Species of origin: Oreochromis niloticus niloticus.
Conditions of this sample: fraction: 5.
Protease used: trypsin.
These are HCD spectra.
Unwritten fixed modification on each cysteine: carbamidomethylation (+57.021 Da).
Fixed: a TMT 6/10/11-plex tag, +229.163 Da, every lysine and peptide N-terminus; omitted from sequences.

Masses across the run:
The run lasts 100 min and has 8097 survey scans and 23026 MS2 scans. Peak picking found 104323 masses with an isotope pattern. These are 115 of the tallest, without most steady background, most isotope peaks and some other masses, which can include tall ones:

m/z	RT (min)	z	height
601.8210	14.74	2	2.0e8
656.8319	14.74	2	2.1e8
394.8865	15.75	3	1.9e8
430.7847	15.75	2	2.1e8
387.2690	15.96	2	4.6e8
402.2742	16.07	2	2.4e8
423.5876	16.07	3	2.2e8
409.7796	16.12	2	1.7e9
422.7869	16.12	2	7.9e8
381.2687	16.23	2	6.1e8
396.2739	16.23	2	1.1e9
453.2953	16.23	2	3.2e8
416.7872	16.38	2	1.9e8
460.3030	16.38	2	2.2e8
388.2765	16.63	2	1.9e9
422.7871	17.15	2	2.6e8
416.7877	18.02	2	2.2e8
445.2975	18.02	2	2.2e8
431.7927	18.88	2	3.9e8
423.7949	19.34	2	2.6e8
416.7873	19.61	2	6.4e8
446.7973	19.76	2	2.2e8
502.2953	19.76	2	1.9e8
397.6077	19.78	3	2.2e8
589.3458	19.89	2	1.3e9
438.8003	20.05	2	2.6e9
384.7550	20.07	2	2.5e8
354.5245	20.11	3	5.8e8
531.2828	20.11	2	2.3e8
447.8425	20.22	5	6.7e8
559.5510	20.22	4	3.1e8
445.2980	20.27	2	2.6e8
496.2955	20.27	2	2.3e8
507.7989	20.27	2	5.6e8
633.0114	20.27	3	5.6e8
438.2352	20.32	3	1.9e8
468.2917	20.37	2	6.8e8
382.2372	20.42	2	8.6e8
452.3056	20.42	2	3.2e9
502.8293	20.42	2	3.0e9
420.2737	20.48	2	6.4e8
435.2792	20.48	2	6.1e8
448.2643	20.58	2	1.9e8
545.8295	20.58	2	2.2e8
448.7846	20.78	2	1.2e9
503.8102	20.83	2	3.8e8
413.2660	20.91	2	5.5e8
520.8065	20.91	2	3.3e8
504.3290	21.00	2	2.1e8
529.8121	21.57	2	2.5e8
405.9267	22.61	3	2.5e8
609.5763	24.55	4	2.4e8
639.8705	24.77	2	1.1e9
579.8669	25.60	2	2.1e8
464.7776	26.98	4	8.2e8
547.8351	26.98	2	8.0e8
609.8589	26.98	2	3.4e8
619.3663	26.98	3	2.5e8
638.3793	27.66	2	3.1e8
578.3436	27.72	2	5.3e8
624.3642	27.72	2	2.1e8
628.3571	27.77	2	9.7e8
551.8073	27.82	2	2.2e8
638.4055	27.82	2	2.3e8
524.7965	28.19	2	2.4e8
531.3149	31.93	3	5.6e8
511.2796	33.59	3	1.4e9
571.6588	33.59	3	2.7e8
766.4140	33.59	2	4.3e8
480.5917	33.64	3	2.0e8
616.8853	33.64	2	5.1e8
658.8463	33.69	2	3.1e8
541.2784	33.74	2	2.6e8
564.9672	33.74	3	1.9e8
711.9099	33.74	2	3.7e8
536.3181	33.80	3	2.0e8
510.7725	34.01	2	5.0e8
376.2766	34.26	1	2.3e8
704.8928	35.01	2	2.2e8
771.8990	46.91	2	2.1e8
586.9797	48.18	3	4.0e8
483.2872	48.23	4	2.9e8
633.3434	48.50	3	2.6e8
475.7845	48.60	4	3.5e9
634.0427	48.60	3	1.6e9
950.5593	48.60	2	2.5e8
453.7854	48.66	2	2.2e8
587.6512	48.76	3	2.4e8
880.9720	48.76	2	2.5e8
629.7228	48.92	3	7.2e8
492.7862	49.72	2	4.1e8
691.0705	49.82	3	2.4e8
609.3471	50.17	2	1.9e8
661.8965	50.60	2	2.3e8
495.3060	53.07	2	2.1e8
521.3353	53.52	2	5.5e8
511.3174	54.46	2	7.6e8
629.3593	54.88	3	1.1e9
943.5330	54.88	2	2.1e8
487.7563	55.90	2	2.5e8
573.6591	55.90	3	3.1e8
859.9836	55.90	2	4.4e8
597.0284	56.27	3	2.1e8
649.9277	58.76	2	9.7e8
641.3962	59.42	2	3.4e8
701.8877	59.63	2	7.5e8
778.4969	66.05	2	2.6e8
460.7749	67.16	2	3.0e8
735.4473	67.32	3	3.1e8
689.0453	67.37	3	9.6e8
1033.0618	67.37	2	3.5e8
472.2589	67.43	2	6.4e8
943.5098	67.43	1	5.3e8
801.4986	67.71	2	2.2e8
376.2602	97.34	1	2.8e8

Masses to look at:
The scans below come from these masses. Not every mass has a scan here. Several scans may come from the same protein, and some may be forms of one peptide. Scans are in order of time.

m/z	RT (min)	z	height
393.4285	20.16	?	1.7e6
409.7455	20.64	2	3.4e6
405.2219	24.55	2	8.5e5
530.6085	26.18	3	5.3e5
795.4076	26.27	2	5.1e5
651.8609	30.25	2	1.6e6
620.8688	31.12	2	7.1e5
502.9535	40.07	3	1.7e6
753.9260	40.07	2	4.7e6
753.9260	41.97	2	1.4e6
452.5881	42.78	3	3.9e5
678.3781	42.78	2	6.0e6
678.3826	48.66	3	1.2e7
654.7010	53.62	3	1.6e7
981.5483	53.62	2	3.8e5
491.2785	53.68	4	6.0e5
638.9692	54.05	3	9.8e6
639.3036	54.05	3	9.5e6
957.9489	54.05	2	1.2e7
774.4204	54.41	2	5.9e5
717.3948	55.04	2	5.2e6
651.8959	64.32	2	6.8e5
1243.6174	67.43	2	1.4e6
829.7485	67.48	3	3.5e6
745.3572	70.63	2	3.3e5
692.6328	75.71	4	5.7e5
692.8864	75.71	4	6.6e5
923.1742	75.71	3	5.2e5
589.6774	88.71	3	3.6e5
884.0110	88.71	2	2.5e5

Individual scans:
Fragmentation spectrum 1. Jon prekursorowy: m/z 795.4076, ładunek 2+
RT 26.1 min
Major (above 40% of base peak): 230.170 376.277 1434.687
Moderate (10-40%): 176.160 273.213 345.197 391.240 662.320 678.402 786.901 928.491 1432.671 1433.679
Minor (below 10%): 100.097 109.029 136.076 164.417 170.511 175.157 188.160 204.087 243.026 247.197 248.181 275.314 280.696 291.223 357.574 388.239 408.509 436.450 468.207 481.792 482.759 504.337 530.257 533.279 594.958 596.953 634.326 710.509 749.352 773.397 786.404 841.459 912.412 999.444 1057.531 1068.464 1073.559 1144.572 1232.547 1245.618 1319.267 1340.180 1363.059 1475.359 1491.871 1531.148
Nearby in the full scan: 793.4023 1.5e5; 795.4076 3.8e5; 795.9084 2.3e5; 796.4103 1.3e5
Hits:
#1 DTSESYSSQK 0.99
Ions assigned: imm(Y) = 136.08, whole tag = 230.17, b1 = 345.20, y1 = 376.28, y2 = 504.34, b3 = 533.28, a4 = 634.33, b4 = 662.32, y4 = 678.40, b5 = 749.35, prec-H2O++ = 786.40, prec-NH3++ = 786.90, y5 = 841.46, b6 = 912.41, y6 = 928.49, b7 = 999.44, y7 = 1057.53, b8-H2O = 1068.46, y8 = 1144.57, y9 = 1245.62

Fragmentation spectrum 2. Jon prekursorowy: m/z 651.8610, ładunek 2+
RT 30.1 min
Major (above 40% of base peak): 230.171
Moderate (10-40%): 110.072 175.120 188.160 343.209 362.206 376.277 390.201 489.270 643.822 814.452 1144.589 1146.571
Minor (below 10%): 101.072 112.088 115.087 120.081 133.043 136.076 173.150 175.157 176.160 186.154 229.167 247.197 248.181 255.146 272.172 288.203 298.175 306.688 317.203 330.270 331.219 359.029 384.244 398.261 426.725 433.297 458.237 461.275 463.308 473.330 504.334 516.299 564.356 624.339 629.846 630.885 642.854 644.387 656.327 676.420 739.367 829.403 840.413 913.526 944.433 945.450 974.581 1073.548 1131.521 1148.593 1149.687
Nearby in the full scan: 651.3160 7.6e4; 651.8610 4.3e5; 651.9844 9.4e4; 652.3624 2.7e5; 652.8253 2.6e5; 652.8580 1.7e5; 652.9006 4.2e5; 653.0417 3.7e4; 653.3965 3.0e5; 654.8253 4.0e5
Hits:
#1 CVYSTSK 0.95
Ions assigned: imm(C(cam)) = 133.04, imm(Y) = 136.08, whole tag = 230.17, a1 = 362.21, y1 = 376.28, b1 = 390.20, a2 = 461.28, y2 = 463.31, b2 = 489.27, y3 = 564.36, a3 = 624.34, prec-H2O++ = 642.85, b4 = 739.37, y5 = 814.45, b5 = 840.41, y6 = 913.53

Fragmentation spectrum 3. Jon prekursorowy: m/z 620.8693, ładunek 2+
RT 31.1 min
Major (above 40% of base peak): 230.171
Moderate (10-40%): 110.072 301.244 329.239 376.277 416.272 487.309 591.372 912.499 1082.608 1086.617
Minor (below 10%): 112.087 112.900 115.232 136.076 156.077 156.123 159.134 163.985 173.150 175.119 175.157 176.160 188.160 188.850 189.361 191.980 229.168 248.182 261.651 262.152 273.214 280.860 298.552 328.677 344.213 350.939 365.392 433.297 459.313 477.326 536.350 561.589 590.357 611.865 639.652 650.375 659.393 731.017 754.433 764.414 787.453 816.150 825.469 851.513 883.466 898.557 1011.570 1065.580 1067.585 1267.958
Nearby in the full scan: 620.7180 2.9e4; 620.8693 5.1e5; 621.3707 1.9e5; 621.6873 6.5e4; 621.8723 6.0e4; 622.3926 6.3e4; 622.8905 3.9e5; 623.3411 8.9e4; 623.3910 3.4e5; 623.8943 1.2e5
Hits:
#1 VSAYNTK 0.99
Ions assigned: imm(Y) = 136.08, whole tag = 230.17, a1 = 301.24, b1 = 329.24, y1 = 376.28, b2 = 416.27, a3 = 459.31, y2 = 477.33, b3 = 487.31, y3 = 591.37, prec-H2O++ = 611.87, b4 = 650.38, y4 = 754.43, b5 = 764.41, y5 = 825.47, y6 = 912.50

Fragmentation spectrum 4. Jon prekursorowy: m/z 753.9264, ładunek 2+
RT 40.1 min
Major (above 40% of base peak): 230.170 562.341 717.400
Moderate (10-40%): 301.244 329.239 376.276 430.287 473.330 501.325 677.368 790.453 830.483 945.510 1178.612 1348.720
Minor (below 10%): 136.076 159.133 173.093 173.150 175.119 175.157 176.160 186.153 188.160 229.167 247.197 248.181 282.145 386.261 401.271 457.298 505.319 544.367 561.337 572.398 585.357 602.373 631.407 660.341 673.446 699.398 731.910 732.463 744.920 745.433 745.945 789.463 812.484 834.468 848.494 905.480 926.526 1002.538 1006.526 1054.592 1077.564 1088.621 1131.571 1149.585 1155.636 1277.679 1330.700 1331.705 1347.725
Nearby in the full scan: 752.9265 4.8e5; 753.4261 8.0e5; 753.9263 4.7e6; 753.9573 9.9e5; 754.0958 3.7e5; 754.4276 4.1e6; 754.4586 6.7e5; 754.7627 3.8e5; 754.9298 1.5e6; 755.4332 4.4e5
Hits:
#1 VTATDIN[Deamidated]GEK 0.99
Ions assigned: internal TA = 173.09, whole tag = 230.17, a1 = 301.24, b1 = 329.24, y1 = 376.28, b2 = 430.29, a3 = 473.33, b3 = 501.33, y2 = 505.32, y3 = 562.34, b4 = 602.37, y4-NH3 = 660.34, y4 = 677.37, b5 = 717.40, prec-H2O++ = 744.92, y5 = 790.45, b6 = 830.48, y6 = 905.48, b7 = 945.51, b8 = 1002.54, y7 = 1006.53, y8 = 1077.56, b9 = 1131.57, y9 = 1178.61

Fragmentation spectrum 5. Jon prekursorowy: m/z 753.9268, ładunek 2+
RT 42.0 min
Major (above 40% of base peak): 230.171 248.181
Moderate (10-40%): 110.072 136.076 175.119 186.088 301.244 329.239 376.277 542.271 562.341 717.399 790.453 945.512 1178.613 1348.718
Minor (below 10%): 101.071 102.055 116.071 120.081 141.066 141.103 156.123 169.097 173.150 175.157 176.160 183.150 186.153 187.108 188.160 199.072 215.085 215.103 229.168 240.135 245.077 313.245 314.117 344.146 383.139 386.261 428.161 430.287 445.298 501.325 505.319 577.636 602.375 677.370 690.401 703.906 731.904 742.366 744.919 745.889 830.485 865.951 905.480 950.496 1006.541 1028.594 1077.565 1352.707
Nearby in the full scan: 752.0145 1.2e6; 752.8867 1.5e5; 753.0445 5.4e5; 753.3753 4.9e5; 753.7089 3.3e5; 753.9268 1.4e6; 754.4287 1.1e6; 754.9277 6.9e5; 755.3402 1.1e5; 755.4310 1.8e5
The same precursor as scan 4, but 2 min later. Shared peaks include that scan's y1, y2, y3, y4, y5, y6, y8 and y9.
Hits:
#1 VTATDIN[Deamidated]GEK 0.99
Ions assigned: imm(E) = 102.06, whole tag = 230.17, a1 = 301.24, b1 = 329.24, internal DIN[Deamidated] = 344.15, y1 = 376.28, b2 = 430.29, b3 = 501.33, y2 = 505.32, y3 = 562.34, b4 = 602.38, y4 = 677.37, b5 = 717.40, prec-H2O++ = 744.92, y5 = 790.45, b6 = 830.49, y6 = 905.48, b7 = 945.51, y8 = 1077.57, y9 = 1178.61

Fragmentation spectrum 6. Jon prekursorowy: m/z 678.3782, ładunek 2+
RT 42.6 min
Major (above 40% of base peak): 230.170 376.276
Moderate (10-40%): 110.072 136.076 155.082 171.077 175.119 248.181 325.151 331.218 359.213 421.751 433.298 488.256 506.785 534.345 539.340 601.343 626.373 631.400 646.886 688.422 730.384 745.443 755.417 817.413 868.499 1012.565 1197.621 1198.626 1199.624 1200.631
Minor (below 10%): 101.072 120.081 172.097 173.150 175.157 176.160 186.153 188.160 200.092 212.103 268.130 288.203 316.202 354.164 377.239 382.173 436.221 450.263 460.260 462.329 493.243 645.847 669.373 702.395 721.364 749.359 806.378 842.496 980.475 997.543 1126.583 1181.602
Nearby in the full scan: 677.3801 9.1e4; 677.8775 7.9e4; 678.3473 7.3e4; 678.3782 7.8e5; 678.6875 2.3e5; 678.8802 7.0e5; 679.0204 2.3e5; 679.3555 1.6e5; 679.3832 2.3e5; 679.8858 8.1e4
Hits:
#1 EELESYK 0.99
Ions assigned: imm(Y) = 136.08, whole tag = 230.17, a1 = 331.22, b1 = 359.21, y1 = 376.28, a2 = 460.26, b2 = 488.26, y2 = 539.34, b3 = 601.34, y3 = 626.37, prec-H2O++ = 669.37, b4 = 730.38, y4 = 755.42, b5 = 817.41, y5 = 868.50, b6 = 980.48, y6 = 997.54

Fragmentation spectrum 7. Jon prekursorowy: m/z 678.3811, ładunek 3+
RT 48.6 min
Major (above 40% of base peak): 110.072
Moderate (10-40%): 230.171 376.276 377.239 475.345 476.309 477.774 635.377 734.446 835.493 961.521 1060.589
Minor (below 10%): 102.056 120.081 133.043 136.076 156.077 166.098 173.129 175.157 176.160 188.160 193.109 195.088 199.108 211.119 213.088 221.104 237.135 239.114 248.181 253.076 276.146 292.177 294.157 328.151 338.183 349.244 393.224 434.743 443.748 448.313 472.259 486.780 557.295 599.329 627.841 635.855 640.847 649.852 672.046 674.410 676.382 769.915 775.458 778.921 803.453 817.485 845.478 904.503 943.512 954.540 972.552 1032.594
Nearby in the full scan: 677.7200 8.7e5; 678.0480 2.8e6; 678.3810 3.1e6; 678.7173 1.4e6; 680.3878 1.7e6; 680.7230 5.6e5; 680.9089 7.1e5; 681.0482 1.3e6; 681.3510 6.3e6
Hits:
#1 FVPTETGVHTVCVK picked at isotope +1 0.99
Ions assigned: imm(E) = 102.06, imm(H) = 110.07, imm(F) = 120.08, imm(C(cam)) = 133.04, internal PT = 199.11, internal HT-CO = 211.12, internal HT-H2O = 221.10, whole tag = 230.17, internal VH = 237.14, internal HT = 239.11, internal GVH = 294.16, internal PTE = 328.15, internal VHT = 338.18, a1 = 349.24, y1 = 376.28, b1 = 377.24, a2 = 448.31, y2 = 475.35, b2 = 476.31, y6-H2O++ = 477.77, y6++ = 486.78, b9++ = 599.33, y3 = 635.38, b10-H2O++ = 640.85, b10++ = 649.85, prec-H2O+++ = 672.05, b4 = 674.41, y4 = 734.45, y12-H2O++ = 769.92, a5 = 775.46, y12++ = 778.92, b5 = 803.45, y5-H2O = 817.49, y5 = 835.49, b6 = 904.50, b7-H2O = 943.51, y6-H2O = 954.54, b7 = 961.52, y6 = 972.55, a8 = 1032.59, b8 = 1060.59

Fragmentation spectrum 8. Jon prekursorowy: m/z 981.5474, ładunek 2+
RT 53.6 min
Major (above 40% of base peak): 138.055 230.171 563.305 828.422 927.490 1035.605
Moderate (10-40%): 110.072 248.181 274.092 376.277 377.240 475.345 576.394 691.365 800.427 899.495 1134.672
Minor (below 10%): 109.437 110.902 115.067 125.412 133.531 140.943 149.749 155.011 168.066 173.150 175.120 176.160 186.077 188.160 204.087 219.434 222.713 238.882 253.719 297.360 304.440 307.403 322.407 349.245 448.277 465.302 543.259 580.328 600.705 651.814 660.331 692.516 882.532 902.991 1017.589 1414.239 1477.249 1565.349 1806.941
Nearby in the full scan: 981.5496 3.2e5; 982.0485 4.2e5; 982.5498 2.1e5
Hits:
#1 FADQHVPGSAFTVK 0.99
Ions assigned: imm(H) = 110.07, whole tag = 230.17, a1 = 349.25, y1 = 376.28, b1 = 377.24, b2 = 448.28, y2 = 475.35, b3 = 563.31, y3 = 576.39, b4 = 691.37, a5 = 800.43, b5 = 828.42, a6 = 899.50, b6 = 927.49, y8-H2O = 1017.59, y8 = 1035.61, y9 = 1134.67

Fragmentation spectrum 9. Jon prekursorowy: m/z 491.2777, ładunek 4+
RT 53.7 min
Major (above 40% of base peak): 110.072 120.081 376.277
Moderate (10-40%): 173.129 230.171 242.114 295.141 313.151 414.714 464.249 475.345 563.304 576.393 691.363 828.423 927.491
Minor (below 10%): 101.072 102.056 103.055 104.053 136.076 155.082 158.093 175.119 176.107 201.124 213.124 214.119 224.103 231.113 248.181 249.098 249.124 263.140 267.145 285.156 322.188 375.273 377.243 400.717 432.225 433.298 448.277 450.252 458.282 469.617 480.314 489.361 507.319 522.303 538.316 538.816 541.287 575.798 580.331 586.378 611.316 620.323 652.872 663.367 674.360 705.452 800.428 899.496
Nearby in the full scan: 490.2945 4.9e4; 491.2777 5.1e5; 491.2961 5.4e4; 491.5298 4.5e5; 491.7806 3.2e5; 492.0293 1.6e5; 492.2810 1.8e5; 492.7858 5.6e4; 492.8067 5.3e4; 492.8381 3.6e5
Same neutral mass as scan 8, at another charge and at about the same time. The peaks in common include that scan's b2, b3, b4, b5, b6, y1, y2 and y3.
Hits:
#1 FADQHVPGSAFTVK 0.99
Ions assigned: imm(Q) = 101.07, imm(H) = 110.07, imm(F) = 120.08, internal PG = 155.08, internal TV-CO = 173.13, internal TV = 201.12, internal PGS-H2O = 224.10, whole tag = 230.17, internal FT-H2O = 231.11, internal PGS = 242.11, internal FT = 249.12, internal PGSA = 313.15, y1 = 376.28, b1 = 377.24, b5++ = 414.71, b2 = 448.28, b6++ = 464.25, y2 = 475.35, b8++ = 541.29, b3 = 563.30, b9-H2O++ = 575.80, y3 = 576.39, b10-H2O++ = 611.32, b10++ = 620.32, a4 = 663.37, b4 = 691.36, y4-H2O = 705.45, a5 = 800.43, b5 = 828.42, a6 = 899.50, b6 = 927.49

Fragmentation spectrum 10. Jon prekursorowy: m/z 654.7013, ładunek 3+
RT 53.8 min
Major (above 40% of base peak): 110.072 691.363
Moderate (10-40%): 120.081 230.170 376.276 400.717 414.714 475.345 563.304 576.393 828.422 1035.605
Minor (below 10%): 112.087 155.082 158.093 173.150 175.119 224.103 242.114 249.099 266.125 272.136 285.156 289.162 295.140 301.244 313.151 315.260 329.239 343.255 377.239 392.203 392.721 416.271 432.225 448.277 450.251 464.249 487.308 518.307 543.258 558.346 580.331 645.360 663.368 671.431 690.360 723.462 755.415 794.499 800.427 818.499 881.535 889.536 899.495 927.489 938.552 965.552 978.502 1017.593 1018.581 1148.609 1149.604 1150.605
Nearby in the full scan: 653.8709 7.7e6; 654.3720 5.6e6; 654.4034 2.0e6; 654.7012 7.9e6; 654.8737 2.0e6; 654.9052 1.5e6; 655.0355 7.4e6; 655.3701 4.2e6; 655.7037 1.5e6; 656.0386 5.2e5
Same neutral mass as scan 9, in a different charge state and at about the same time. The peaks in common include scan 9's b4, b5, b5++, b6, b6++, y1, y2 and y3.
Hits:
#1 FADQHVPGSAFTVK 0.99
Ions assigned: imm(H) = 110.07, imm(F) = 120.08, internal PG = 155.08, internal PGS-H2O = 224.10, whole tag = 230.17, internal PGS = 242.11, internal QH = 266.13, internal PGSA = 313.15, y1 = 376.28, b1 = 377.24, b5++ = 414.71, b2 = 448.28, b6++ = 464.25, y2 = 475.35, y8++ = 518.31, b3 = 563.30, y3 = 576.39, a4 = 663.37, b4 = 691.36, y4 = 723.46, y5 = 794.50, a5 = 800.43, b5 = 828.42, y6 = 881.54, a6 = 899.50, b6 = 927.49, y7 = 938.55, y8-H2O = 1017.59, y8-NH3 = 1018.58, y8 = 1035.61

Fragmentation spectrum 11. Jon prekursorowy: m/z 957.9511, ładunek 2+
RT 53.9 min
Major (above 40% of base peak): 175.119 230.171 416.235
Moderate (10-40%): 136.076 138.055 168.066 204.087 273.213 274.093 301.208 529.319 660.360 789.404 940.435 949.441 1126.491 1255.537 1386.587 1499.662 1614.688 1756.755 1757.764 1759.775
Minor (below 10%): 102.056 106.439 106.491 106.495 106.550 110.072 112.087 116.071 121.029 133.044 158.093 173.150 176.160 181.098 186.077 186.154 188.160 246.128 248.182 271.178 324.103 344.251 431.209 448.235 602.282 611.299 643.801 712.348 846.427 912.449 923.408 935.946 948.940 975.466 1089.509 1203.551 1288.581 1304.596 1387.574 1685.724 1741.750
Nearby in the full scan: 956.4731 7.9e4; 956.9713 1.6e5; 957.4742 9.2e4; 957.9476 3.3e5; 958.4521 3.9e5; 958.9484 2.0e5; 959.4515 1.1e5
Hits:
#1 ADIMEGENNTYCIR 0.99
Ions assigned: imm(E) = 102.06, imm(R-NH3) = 112.09, imm(C(cam)) = 133.04, imm(Y) = 136.08, y1-NH3 = 158.09, y1 = 175.12, whole tag = 230.17, y2-NH3 = 271.18, a1 = 273.21, b1 = 301.21, internal YC = 324.10, b2 = 416.24, y3-NH3 = 431.21, y3 = 448.24, b3 = 529.32, y4 = 611.30, b4 = 660.36, y5 = 712.35, b5 = 789.40, b6 = 846.43, y7-NH3 = 923.41, y7 = 940.44, prec-H2O++ = 948.94, prec-NH3++ = 949.44, b7 = 975.47, b8 = 1089.51, y9 = 1126.49, b9 = 1203.55, y10 = 1255.54, b10 = 1304.60, y11 = 1386.59, y12 = 1499.66, y13 = 1614.69

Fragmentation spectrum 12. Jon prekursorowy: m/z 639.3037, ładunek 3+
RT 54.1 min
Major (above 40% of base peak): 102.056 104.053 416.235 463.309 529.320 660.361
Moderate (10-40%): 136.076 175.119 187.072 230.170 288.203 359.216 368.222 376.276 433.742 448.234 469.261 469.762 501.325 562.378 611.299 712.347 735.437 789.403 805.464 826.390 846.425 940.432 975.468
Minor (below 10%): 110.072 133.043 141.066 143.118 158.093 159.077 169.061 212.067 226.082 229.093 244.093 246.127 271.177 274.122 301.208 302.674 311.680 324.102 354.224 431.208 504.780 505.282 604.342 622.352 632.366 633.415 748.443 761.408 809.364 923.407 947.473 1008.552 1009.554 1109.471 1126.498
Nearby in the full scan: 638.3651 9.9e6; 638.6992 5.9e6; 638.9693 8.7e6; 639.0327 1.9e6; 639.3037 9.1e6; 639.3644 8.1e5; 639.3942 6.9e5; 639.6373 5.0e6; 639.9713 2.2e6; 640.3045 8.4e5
Hits:
#1 ADIMEGENNTYCIR picked at isotope +1 0.99
Ions assigned: imm(E) = 102.06, imm(M) = 104.05, imm(C(cam)) = 133.04, imm(Y) = 136.08, y1-NH3 = 158.09, internal EG-CO = 159.08, internal EG-H2O = 169.06, y1 = 175.12, internal EG = 187.07, internal EN-H2O = 226.08, internal NN = 229.09, whole tag = 230.17, internal EN = 244.09, internal CI-CO = 246.13, y2-NH3 = 271.18, internal CI = 274.12, y2 = 288.20, b1 = 301.21, internal YC = 324.10, b2 = 416.24, y3-NH3 = 431.21, y3 = 448.23, a3 = 501.33, b3 = 529.32, y4 = 611.30, a4 = 632.37, b4 = 660.36, y5 = 712.35, a5 = 761.41, b5 = 789.40, y6-NH3 = 809.36, y6 = 826.39, b6 = 846.43, y7-NH3 = 923.41, y7 = 940.43, a7 = 947.47, b7 = 975.47, y9-NH3 = 1109.47, y9 = 1126.50

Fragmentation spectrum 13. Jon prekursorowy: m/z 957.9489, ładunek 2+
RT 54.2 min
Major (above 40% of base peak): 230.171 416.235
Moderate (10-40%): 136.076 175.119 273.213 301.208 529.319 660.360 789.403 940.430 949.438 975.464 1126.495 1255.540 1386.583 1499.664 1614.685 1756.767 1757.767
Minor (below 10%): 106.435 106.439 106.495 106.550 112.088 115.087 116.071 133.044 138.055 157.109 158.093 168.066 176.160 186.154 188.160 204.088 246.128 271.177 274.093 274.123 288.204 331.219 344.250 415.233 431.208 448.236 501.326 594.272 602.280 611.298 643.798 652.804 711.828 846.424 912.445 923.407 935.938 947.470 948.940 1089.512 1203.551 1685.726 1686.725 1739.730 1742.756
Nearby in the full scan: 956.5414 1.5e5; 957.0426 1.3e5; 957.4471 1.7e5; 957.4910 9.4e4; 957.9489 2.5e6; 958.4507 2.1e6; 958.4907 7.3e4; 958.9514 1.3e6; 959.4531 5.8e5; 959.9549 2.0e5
The same precursor as scan 11 and at about the same time. Recurring here: scan 11's y3, y4, y7, y9, y10, y11, y12 and y13.
Hits:
#1 ADIMEGENNTYCIR 0.99
Ions assigned: imm(R-NH3) = 112.09, imm(C(cam)) = 133.04, imm(Y) = 136.08, y1-H2O = 157.11, y1-NH3 = 158.09, y1 = 175.12, whole tag = 230.17, internal CI-CO = 246.13, y2-NH3 = 271.18, a1 = 273.21, internal CI = 274.12, y2 = 288.20, b1 = 301.21, b2 = 416.24, y3-NH3 = 431.21, y3 = 448.24, a3 = 501.33, b3 = 529.32, y4-NH3 = 594.27, y4 = 611.30, b4 = 660.36, b5 = 789.40, b6 = 846.42, y7-NH3 = 923.41, y7 = 940.43, a7 = 947.47, prec-H2O++ = 948.94, prec-NH3++ = 949.44, b7 = 975.46, b8 = 1089.51, y9 = 1126.50, b9 = 1203.55, y10 = 1255.54, y11 = 1386.58, y12 = 1499.66, y13 = 1614.69

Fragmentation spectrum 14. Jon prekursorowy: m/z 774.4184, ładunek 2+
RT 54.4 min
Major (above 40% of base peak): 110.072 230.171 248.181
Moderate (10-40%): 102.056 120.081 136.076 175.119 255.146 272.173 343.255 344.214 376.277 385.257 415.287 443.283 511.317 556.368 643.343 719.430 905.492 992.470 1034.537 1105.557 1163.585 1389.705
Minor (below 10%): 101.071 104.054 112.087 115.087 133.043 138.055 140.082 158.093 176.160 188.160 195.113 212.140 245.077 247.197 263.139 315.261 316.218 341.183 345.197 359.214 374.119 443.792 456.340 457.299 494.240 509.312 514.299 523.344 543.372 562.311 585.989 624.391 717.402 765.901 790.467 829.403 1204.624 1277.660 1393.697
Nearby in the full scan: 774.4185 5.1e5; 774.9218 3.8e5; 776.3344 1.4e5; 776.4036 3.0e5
Hits:
#1 NVLYADEEIPR 0.99
Ions assigned: imm(E) = 102.06, imm(R-NH3) = 112.09, imm(Y) = 136.08, y1-NH3 = 158.09, y1 = 175.12, whole tag = 230.17, internal DE = 245.08, y2-NH3 = 255.15, y2 = 272.17, a1 = 316.22, b1 = 344.21, internal DEE = 374.12, y3 = 385.26, a2 = 415.29, b2 = 443.28, y4 = 514.30, b3 = 556.37, y5 = 643.34, b4 = 719.43, prec-NH3++ = 765.90, b5 = 790.47, y7 = 829.40, b6 = 905.49, y8 = 992.47, b7 = 1034.54, y9 = 1105.56, b8 = 1163.59, y10 = 1204.62

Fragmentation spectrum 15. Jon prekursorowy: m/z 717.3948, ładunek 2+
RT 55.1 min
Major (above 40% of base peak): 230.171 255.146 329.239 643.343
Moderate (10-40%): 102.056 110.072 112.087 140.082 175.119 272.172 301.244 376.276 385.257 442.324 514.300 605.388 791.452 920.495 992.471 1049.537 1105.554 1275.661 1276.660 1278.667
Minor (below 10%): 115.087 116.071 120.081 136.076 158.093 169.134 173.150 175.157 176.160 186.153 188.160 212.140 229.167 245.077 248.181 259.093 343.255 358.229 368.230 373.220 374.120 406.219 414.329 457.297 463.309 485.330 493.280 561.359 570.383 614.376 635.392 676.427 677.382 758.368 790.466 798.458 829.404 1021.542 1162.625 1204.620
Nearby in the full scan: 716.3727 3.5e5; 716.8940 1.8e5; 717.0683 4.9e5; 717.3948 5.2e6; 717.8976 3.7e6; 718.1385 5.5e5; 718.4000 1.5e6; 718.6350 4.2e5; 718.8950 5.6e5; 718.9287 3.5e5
Compared with scan 14, this peptide measures about 114.05 Da lighter. The peaks in common include that scan's y1, y2, y3, y4, y5, y7, y8 and y9. Moved by the same mass: that scan's b2 to 329.24 (b1 here), b3 to 442.32 (b2 here), b4 to 605.39 (b3 here), b5 to 676.43 (b4 here), b6 to 791.45 (b5 here).
Hits:
#1 VLYADEEIPR 0.99
Ions assigned: imm(E) = 102.06, imm(R-NH3) = 112.09, imm(Y) = 136.08, y1-NH3 = 158.09, y1 = 175.12, whole tag = 230.17, internal DE = 245.08, y2-NH3 = 255.15, internal EE = 259.09, y2 = 272.17, a1 = 301.24, b1 = 329.24, y3-NH3 = 368.23, internal DEE = 374.12, y3 = 385.26, a2 = 414.33, b2 = 442.32, y4 = 514.30, b3 = 605.39, y5 = 643.34, b4 = 676.43, y6 = 758.37, b5 = 791.45, y7 = 829.40, b6 = 920.50, y8 = 992.47, a7 = 1021.54, b7 = 1049.54, y9 = 1105.55, b8 = 1162.63

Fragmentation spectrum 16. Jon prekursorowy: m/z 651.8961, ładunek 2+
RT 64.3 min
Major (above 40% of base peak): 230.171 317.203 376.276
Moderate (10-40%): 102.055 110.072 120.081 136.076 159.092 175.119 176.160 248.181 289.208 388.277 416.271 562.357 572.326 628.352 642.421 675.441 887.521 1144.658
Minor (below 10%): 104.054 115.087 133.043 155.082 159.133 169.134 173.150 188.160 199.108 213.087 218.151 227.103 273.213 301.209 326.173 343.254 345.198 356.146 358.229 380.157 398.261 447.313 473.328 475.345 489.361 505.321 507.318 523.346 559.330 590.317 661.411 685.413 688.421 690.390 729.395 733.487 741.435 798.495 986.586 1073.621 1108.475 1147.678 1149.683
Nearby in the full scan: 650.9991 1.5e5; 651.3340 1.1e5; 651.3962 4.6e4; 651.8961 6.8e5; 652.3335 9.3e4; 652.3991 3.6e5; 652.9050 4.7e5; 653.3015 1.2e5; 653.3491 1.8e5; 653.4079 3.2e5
Hits:
#1 SVPDLWK 0.95
Ions assigned: imm(W) = 159.09, whole tag = 230.17, a1 = 289.21, b1 = 317.20, internal PDL = 326.17, y1 = 376.28, a2 = 388.28, b2-H2O = 398.26, b2 = 416.27, y2 = 562.36, b4 = 628.35, y3 = 675.44, b5 = 741.44, y5 = 887.52, y6 = 986.59

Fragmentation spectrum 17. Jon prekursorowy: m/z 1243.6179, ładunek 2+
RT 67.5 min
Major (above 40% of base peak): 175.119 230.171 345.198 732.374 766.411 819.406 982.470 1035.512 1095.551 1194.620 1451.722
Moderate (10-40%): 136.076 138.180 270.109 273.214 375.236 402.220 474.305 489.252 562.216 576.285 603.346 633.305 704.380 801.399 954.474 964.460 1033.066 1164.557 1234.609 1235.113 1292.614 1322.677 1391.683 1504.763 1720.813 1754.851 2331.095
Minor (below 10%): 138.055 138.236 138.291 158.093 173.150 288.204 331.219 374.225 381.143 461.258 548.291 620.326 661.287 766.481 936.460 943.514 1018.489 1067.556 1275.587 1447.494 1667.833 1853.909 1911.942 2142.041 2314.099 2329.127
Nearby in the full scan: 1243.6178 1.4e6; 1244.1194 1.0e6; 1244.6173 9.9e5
Hits:
#1 DGSSGVSYIVQEPGDYEVSIR 0.99
Ions assigned: imm(Y) = 136.08, y1-NH3 = 158.09, y1 = 175.12, whole tag = 230.17, internal PGD = 270.11, y2 = 288.20, b1 = 345.20, a2 = 374.23, y3 = 375.24, b2 = 402.22, a3 = 461.26, y4 = 474.31, b3 = 489.25, a4 = 548.29, internal PGDYE = 562.22, b4 = 576.29, y5 = 603.35, b5 = 633.31, internal PGDYEV = 661.29, a6 = 704.38, b6 = 732.37, y6 = 766.41, b7-H2O = 801.40, b7 = 819.41, a8 = 954.47, b8-H2O = 964.46, b8 = 982.47, y9-NH3 = 1018.49, y9 = 1035.51, a9 = 1067.56, b9 = 1095.55, y10 = 1164.56, b10 = 1194.62, prec-H2O++ = 1234.61, prec-NH3++ = 1235.11, y11-NH3 = 1275.59, y11 = 1292.61, b11 = 1322.68, y12 = 1391.68, b12 = 1451.72, y13 = 1504.76, y14 = 1667.83, b15 = 1720.81, y15 = 1754.85, y20 = 2142.04

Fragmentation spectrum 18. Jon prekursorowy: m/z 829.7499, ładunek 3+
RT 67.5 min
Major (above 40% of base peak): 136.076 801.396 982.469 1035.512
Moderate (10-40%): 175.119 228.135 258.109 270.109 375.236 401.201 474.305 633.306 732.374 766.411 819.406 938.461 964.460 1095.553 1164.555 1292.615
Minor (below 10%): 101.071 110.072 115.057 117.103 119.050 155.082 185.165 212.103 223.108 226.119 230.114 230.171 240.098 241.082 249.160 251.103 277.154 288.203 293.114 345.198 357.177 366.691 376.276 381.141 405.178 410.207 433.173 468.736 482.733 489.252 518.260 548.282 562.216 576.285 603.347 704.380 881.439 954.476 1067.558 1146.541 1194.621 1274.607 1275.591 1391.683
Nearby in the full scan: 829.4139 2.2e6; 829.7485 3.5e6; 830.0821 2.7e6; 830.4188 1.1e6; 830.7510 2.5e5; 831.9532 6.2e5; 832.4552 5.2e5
Hits:
#1 DGSSGVSYIVQEPGDYEVSIR picked at isotope +1 0.99
Ions assigned: imm(Q) = 101.07, imm(Y) = 136.08, internal PG = 155.08, y1 = 175.12, internal SY-CO = 223.11, internal VQ = 228.14, internal QE-CO = 230.11, whole tag = 230.17, internal QE-H2O = 240.10, internal YI-CO = 249.16, internal SY = 251.10, internal QE = 258.11, internal PGD = 270.11, internal YI = 277.15, y2 = 288.20, internal YE = 293.11, b1 = 345.20, internal VQE = 357.18, y3 = 375.24, internal PGDY = 433.17, y4 = 474.31, b3 = 489.25, y9++ = 518.26, internal PGDYE = 562.22, b4 = 576.29, y5 = 603.35, b5 = 633.31, a6 = 704.38, b6 = 732.37, y6 = 766.41, b7-H2O = 801.40, b7 = 819.41, y7 = 881.44, y8 = 938.46, a8 = 954.48, b8-H2O = 964.46, b8 = 982.47, y9 = 1035.51, a9 = 1067.56, b9 = 1095.55, y10-H2O = 1146.54, y10 = 1164.56, b10 = 1194.62, y11-H2O = 1274.61, y11-NH3 = 1275.59, y11 = 1292.62, y12 = 1391.68

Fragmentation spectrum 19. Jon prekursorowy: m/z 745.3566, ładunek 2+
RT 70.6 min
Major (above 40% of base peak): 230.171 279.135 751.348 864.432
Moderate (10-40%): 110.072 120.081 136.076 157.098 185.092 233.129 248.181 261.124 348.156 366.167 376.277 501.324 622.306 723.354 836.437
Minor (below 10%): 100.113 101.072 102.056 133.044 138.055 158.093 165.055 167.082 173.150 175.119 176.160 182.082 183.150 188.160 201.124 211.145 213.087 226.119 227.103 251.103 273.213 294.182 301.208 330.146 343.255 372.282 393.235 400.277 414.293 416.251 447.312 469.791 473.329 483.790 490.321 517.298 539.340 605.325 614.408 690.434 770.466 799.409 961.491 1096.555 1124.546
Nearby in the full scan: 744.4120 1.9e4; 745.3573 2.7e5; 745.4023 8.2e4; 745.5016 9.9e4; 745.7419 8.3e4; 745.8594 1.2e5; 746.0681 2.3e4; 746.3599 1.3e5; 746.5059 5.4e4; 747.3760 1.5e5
Hits:
#1 YGGDEIPYSPY 0.99
Ions assigned: imm(E) = 102.06, imm(Y) = 136.08, internal SP-CO = 157.10, internal SP-H2O = 167.08, y1 = 182.08, internal IP-CO = 183.15, internal SP = 185.09, internal IP = 211.15, whole tag = 230.17, internal YS = 251.10, y2-H2O = 261.12, y2 = 279.14, y3-H2O = 348.16, y3 = 366.17, b1 = 393.24, b4 = 622.31, a5 = 723.35, b5 = 751.35, a6 = 836.44, b6 = 864.43, b7 = 961.49, a8 = 1096.56, b8 = 1124.55

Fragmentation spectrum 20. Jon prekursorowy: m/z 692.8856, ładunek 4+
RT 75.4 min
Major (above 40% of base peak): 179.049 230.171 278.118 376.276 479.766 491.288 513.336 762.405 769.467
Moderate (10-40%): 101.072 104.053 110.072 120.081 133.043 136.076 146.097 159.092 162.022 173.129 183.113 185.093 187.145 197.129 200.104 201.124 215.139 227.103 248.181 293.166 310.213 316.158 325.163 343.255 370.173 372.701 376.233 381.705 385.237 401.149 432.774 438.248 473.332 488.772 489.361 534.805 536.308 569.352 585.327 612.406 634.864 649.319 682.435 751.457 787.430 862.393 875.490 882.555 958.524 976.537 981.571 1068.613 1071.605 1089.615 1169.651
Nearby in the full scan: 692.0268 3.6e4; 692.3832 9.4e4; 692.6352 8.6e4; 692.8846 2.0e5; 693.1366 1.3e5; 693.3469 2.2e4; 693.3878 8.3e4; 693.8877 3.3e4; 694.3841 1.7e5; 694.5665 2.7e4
Hits:
#1 IPEISIADMTAQVTSPSGQVHK picked at isotope +1 0.99
Ions assigned: imm(Q) = 101.07, imm(M) = 104.05, imm(H) = 110.07, whole tag = 230.17, b1 = 343.26, internal PSGQ = 370.17, y1 = 376.28, y7++ = 491.29, y2 = 513.34, y8++ = 534.81, b3 = 569.35, y9++ = 585.33, y3 = 612.41, y10++ = 634.86, b4 = 682.44, b5-H2O = 751.46, b5 = 769.47, b6 = 882.56, y7 = 981.57, b8 = 1068.61, y9 = 1169.65

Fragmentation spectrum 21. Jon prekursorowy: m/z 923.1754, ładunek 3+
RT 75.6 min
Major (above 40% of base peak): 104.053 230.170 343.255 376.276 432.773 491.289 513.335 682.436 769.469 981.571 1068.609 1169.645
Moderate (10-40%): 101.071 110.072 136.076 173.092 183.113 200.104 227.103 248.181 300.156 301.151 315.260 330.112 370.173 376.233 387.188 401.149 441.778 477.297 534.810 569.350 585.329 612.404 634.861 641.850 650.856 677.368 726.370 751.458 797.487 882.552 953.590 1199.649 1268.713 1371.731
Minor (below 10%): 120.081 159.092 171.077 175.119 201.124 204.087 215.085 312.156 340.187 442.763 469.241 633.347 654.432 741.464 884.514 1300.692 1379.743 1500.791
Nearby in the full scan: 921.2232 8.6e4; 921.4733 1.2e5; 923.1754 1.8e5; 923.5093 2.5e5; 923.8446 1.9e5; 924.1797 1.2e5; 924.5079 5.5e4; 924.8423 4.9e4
Hits:
#1 IPEISIADMTAQVTSPSGQVHK 0.99
Ions assigned: imm(Q) = 101.07, imm(M) = 104.05, imm(H) = 110.07, internal TA = 173.09, internal IS-H2O = 183.11, internal AQ = 200.10, internal IS = 201.12, internal PE = 227.10, whole tag = 230.17, internal IAD = 300.16, internal TAQ = 301.15, a1 = 315.26, internal PEI = 340.19, b1 = 343.26, internal PSGQ = 370.17, y1 = 376.28, internal SIAD = 387.19, y6++ = 442.76, internal PSGQV = 469.24, y7++ = 491.29, y2 = 513.34, y8++ = 534.81, b3 = 569.35, y9++ = 585.33, y3 = 612.40, y10++ = 634.86, b4 = 682.44, b5-H2O = 751.46, b5 = 769.47, y5 = 797.49, b6 = 882.55, y6 = 884.51, b7 = 953.59, y7 = 981.57, b8 = 1068.61, y9 = 1169.65, b9 = 1199.65, y10 = 1268.71, b10 = 1300.69, b11 = 1371.73, y11-NH3 = 1379.74

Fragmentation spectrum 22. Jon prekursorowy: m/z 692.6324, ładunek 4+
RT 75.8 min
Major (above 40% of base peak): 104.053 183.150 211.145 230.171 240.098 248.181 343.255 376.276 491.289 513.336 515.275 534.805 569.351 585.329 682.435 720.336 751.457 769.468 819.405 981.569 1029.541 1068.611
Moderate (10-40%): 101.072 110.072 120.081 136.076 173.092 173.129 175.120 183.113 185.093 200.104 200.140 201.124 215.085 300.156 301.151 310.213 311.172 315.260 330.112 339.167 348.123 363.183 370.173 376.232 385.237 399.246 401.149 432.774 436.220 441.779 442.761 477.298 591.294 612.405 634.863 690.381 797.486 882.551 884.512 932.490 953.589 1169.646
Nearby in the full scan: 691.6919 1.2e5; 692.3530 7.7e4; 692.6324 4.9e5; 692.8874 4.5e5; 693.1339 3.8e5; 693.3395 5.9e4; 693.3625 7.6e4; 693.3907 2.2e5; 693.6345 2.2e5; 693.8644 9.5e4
The same neutral mass as scan 21, at another charge and at about the same time. The peaks in common include that scan's y6, y6++, y7, y7++, y8++, y9, y9++ and y10++.
Hits:
#1 IPEISIADMTAQVTSPSGQVHK 0.99
Ions assigned: imm(Q) = 101.07, imm(M) = 104.05, imm(H) = 110.07, internal TA = 173.09, internal IS-CO = 173.13, internal IS-H2O = 183.11, internal SP = 185.09, internal AQ = 200.10, internal IS = 201.12, whole tag = 230.17, internal IAD = 300.16, internal TAQ = 301.15, a1 = 315.26, internal DMT-H2O = 330.11, b1 = 343.26, internal DMT = 348.12, internal PSGQ = 370.17, y1 = 376.28, y5++ = 399.25, y6++ = 442.76, y7++ = 491.29, y2 = 513.34, y8++ = 534.81, b3 = 569.35, y9++ = 585.33, y3 = 612.41, y10++ = 634.86, b4 = 682.44, y11-NH3++ = 690.38, b5-H2O = 751.46, b5 = 769.47, y5 = 797.49, b6 = 882.55, y6 = 884.51, b7 = 953.59, y7 = 981.57, b8 = 1068.61, y9 = 1169.65

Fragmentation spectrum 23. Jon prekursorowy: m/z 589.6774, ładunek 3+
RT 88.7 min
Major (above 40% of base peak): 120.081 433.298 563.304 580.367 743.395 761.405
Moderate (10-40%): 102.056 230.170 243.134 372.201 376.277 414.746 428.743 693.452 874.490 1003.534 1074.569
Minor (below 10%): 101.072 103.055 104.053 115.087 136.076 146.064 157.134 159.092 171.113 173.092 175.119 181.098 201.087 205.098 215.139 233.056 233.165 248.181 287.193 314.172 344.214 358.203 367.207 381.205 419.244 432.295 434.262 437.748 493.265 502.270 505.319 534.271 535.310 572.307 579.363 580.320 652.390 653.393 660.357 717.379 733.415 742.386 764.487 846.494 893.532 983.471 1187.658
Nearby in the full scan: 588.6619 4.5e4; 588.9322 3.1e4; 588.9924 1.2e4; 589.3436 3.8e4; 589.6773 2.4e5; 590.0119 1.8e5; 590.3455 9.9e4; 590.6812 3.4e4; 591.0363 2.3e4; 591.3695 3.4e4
Hits:
#1 GFEPTIEALFGK 0.99
Ions assigned: imm(E) = 102.06, imm(F) = 120.08, internal EA-CO = 173.09, internal EA = 201.09, internal FG = 205.10, internal TI = 215.14, whole tag = 230.17, internal IE = 243.13, b1 = 287.19, internal IEA = 314.17, y1 = 376.28, y2 = 433.30, b2 = 434.26, a3 = 535.31, b3 = 563.30, y3 = 580.37, b4 = 660.36, y4 = 693.45, a5 = 733.42, b5-H2O = 743.40, b5 = 761.41, y5 = 764.49, a6 = 846.49, b6 = 874.49, y6 = 893.53, b7 = 1003.53, b8 = 1074.57, b9 = 1187.66

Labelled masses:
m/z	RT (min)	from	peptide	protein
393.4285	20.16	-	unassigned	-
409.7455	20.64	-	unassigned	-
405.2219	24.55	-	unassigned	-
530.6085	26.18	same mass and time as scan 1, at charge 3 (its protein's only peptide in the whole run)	DTSESYSSQK	ERBIN (rests on one peptide)
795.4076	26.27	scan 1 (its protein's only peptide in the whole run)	DTSESYSSQK	ERBIN (rests on one peptide)
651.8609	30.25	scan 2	CVYSTSK	BDH2
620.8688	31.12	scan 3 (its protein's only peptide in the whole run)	VSAYNTK	Lysosome membrane protein 2 (A0A669CN48) (rests on one peptide)
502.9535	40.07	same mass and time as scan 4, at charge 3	VTATDIN[Deamidated]GEK	BDH2
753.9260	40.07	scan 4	VTATDIN[Deamidated]GEK	BDH2
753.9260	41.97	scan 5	VTATDIN[Deamidated]GEK	BDH2
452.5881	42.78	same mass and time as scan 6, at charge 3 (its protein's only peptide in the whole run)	EELESYK	STRAP (rests on one peptide)
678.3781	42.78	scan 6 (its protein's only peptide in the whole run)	EELESYK	STRAP (rests on one peptide)
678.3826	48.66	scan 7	FVPTETGVHTVCVK picked at isotope +1	flna
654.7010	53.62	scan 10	FADQHVPGSAFTVK	flna
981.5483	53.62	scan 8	FADQHVPGSAFTVK	flna
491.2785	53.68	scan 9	FADQHVPGSAFTVK	flna
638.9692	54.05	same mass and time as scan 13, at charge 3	ADIMEGENNTYCIR	flna
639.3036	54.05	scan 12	ADIMEGENNTYCIR picked at isotope +1	flna
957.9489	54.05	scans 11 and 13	ADIMEGENNTYCIR	flna
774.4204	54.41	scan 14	NVLYADEEIPR	flna
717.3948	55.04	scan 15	VLYADEEIPR	flna
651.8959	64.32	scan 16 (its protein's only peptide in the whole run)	SVPDLWK	Fatty-acid amide hydrolase 1 (A0A669F8K8) (rests on one peptide)
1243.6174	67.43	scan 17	DGSSGVSYIVQEPGDYEVSIR	flna
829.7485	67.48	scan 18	DGSSGVSYIVQEPGDYEVSIR picked at isotope +1	flna
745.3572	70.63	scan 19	YGGDEIPYSPY	flna
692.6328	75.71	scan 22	IPEISIADMTAQVTSPSGQVHK	flna
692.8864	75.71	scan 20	IPEISIADMTAQVTSPSGQVHK picked at isotope +1	flna
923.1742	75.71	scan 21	IPEISIADMTAQVTSPSGQVHK	flna
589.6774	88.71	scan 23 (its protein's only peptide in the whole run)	GFEPTIEALFGK	pum2 (rests on one peptide)
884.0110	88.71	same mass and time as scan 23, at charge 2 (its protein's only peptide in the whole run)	GFEPTIEALFGK	pum2 (rests on one peptide)

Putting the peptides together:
- Scans 2, 4 and 5: 2 peptides of Dehydrogenase/reductase SDR family member 6 (BDH2, I3KB31). These scans cover residues 33-42 and 145-151 of its 245 residues.
- Scans 7, 8, 9, 10, 11, 12, 13, 14, 15, 17, 18, 19, 20, 21 and 22: 8 peptides of Filamin A (flna, I3KN85). These scans cover residues 1430-1440, 1530-1540, 2020-2033, 2066-2115 and 2190-2210 of its 2502 residues.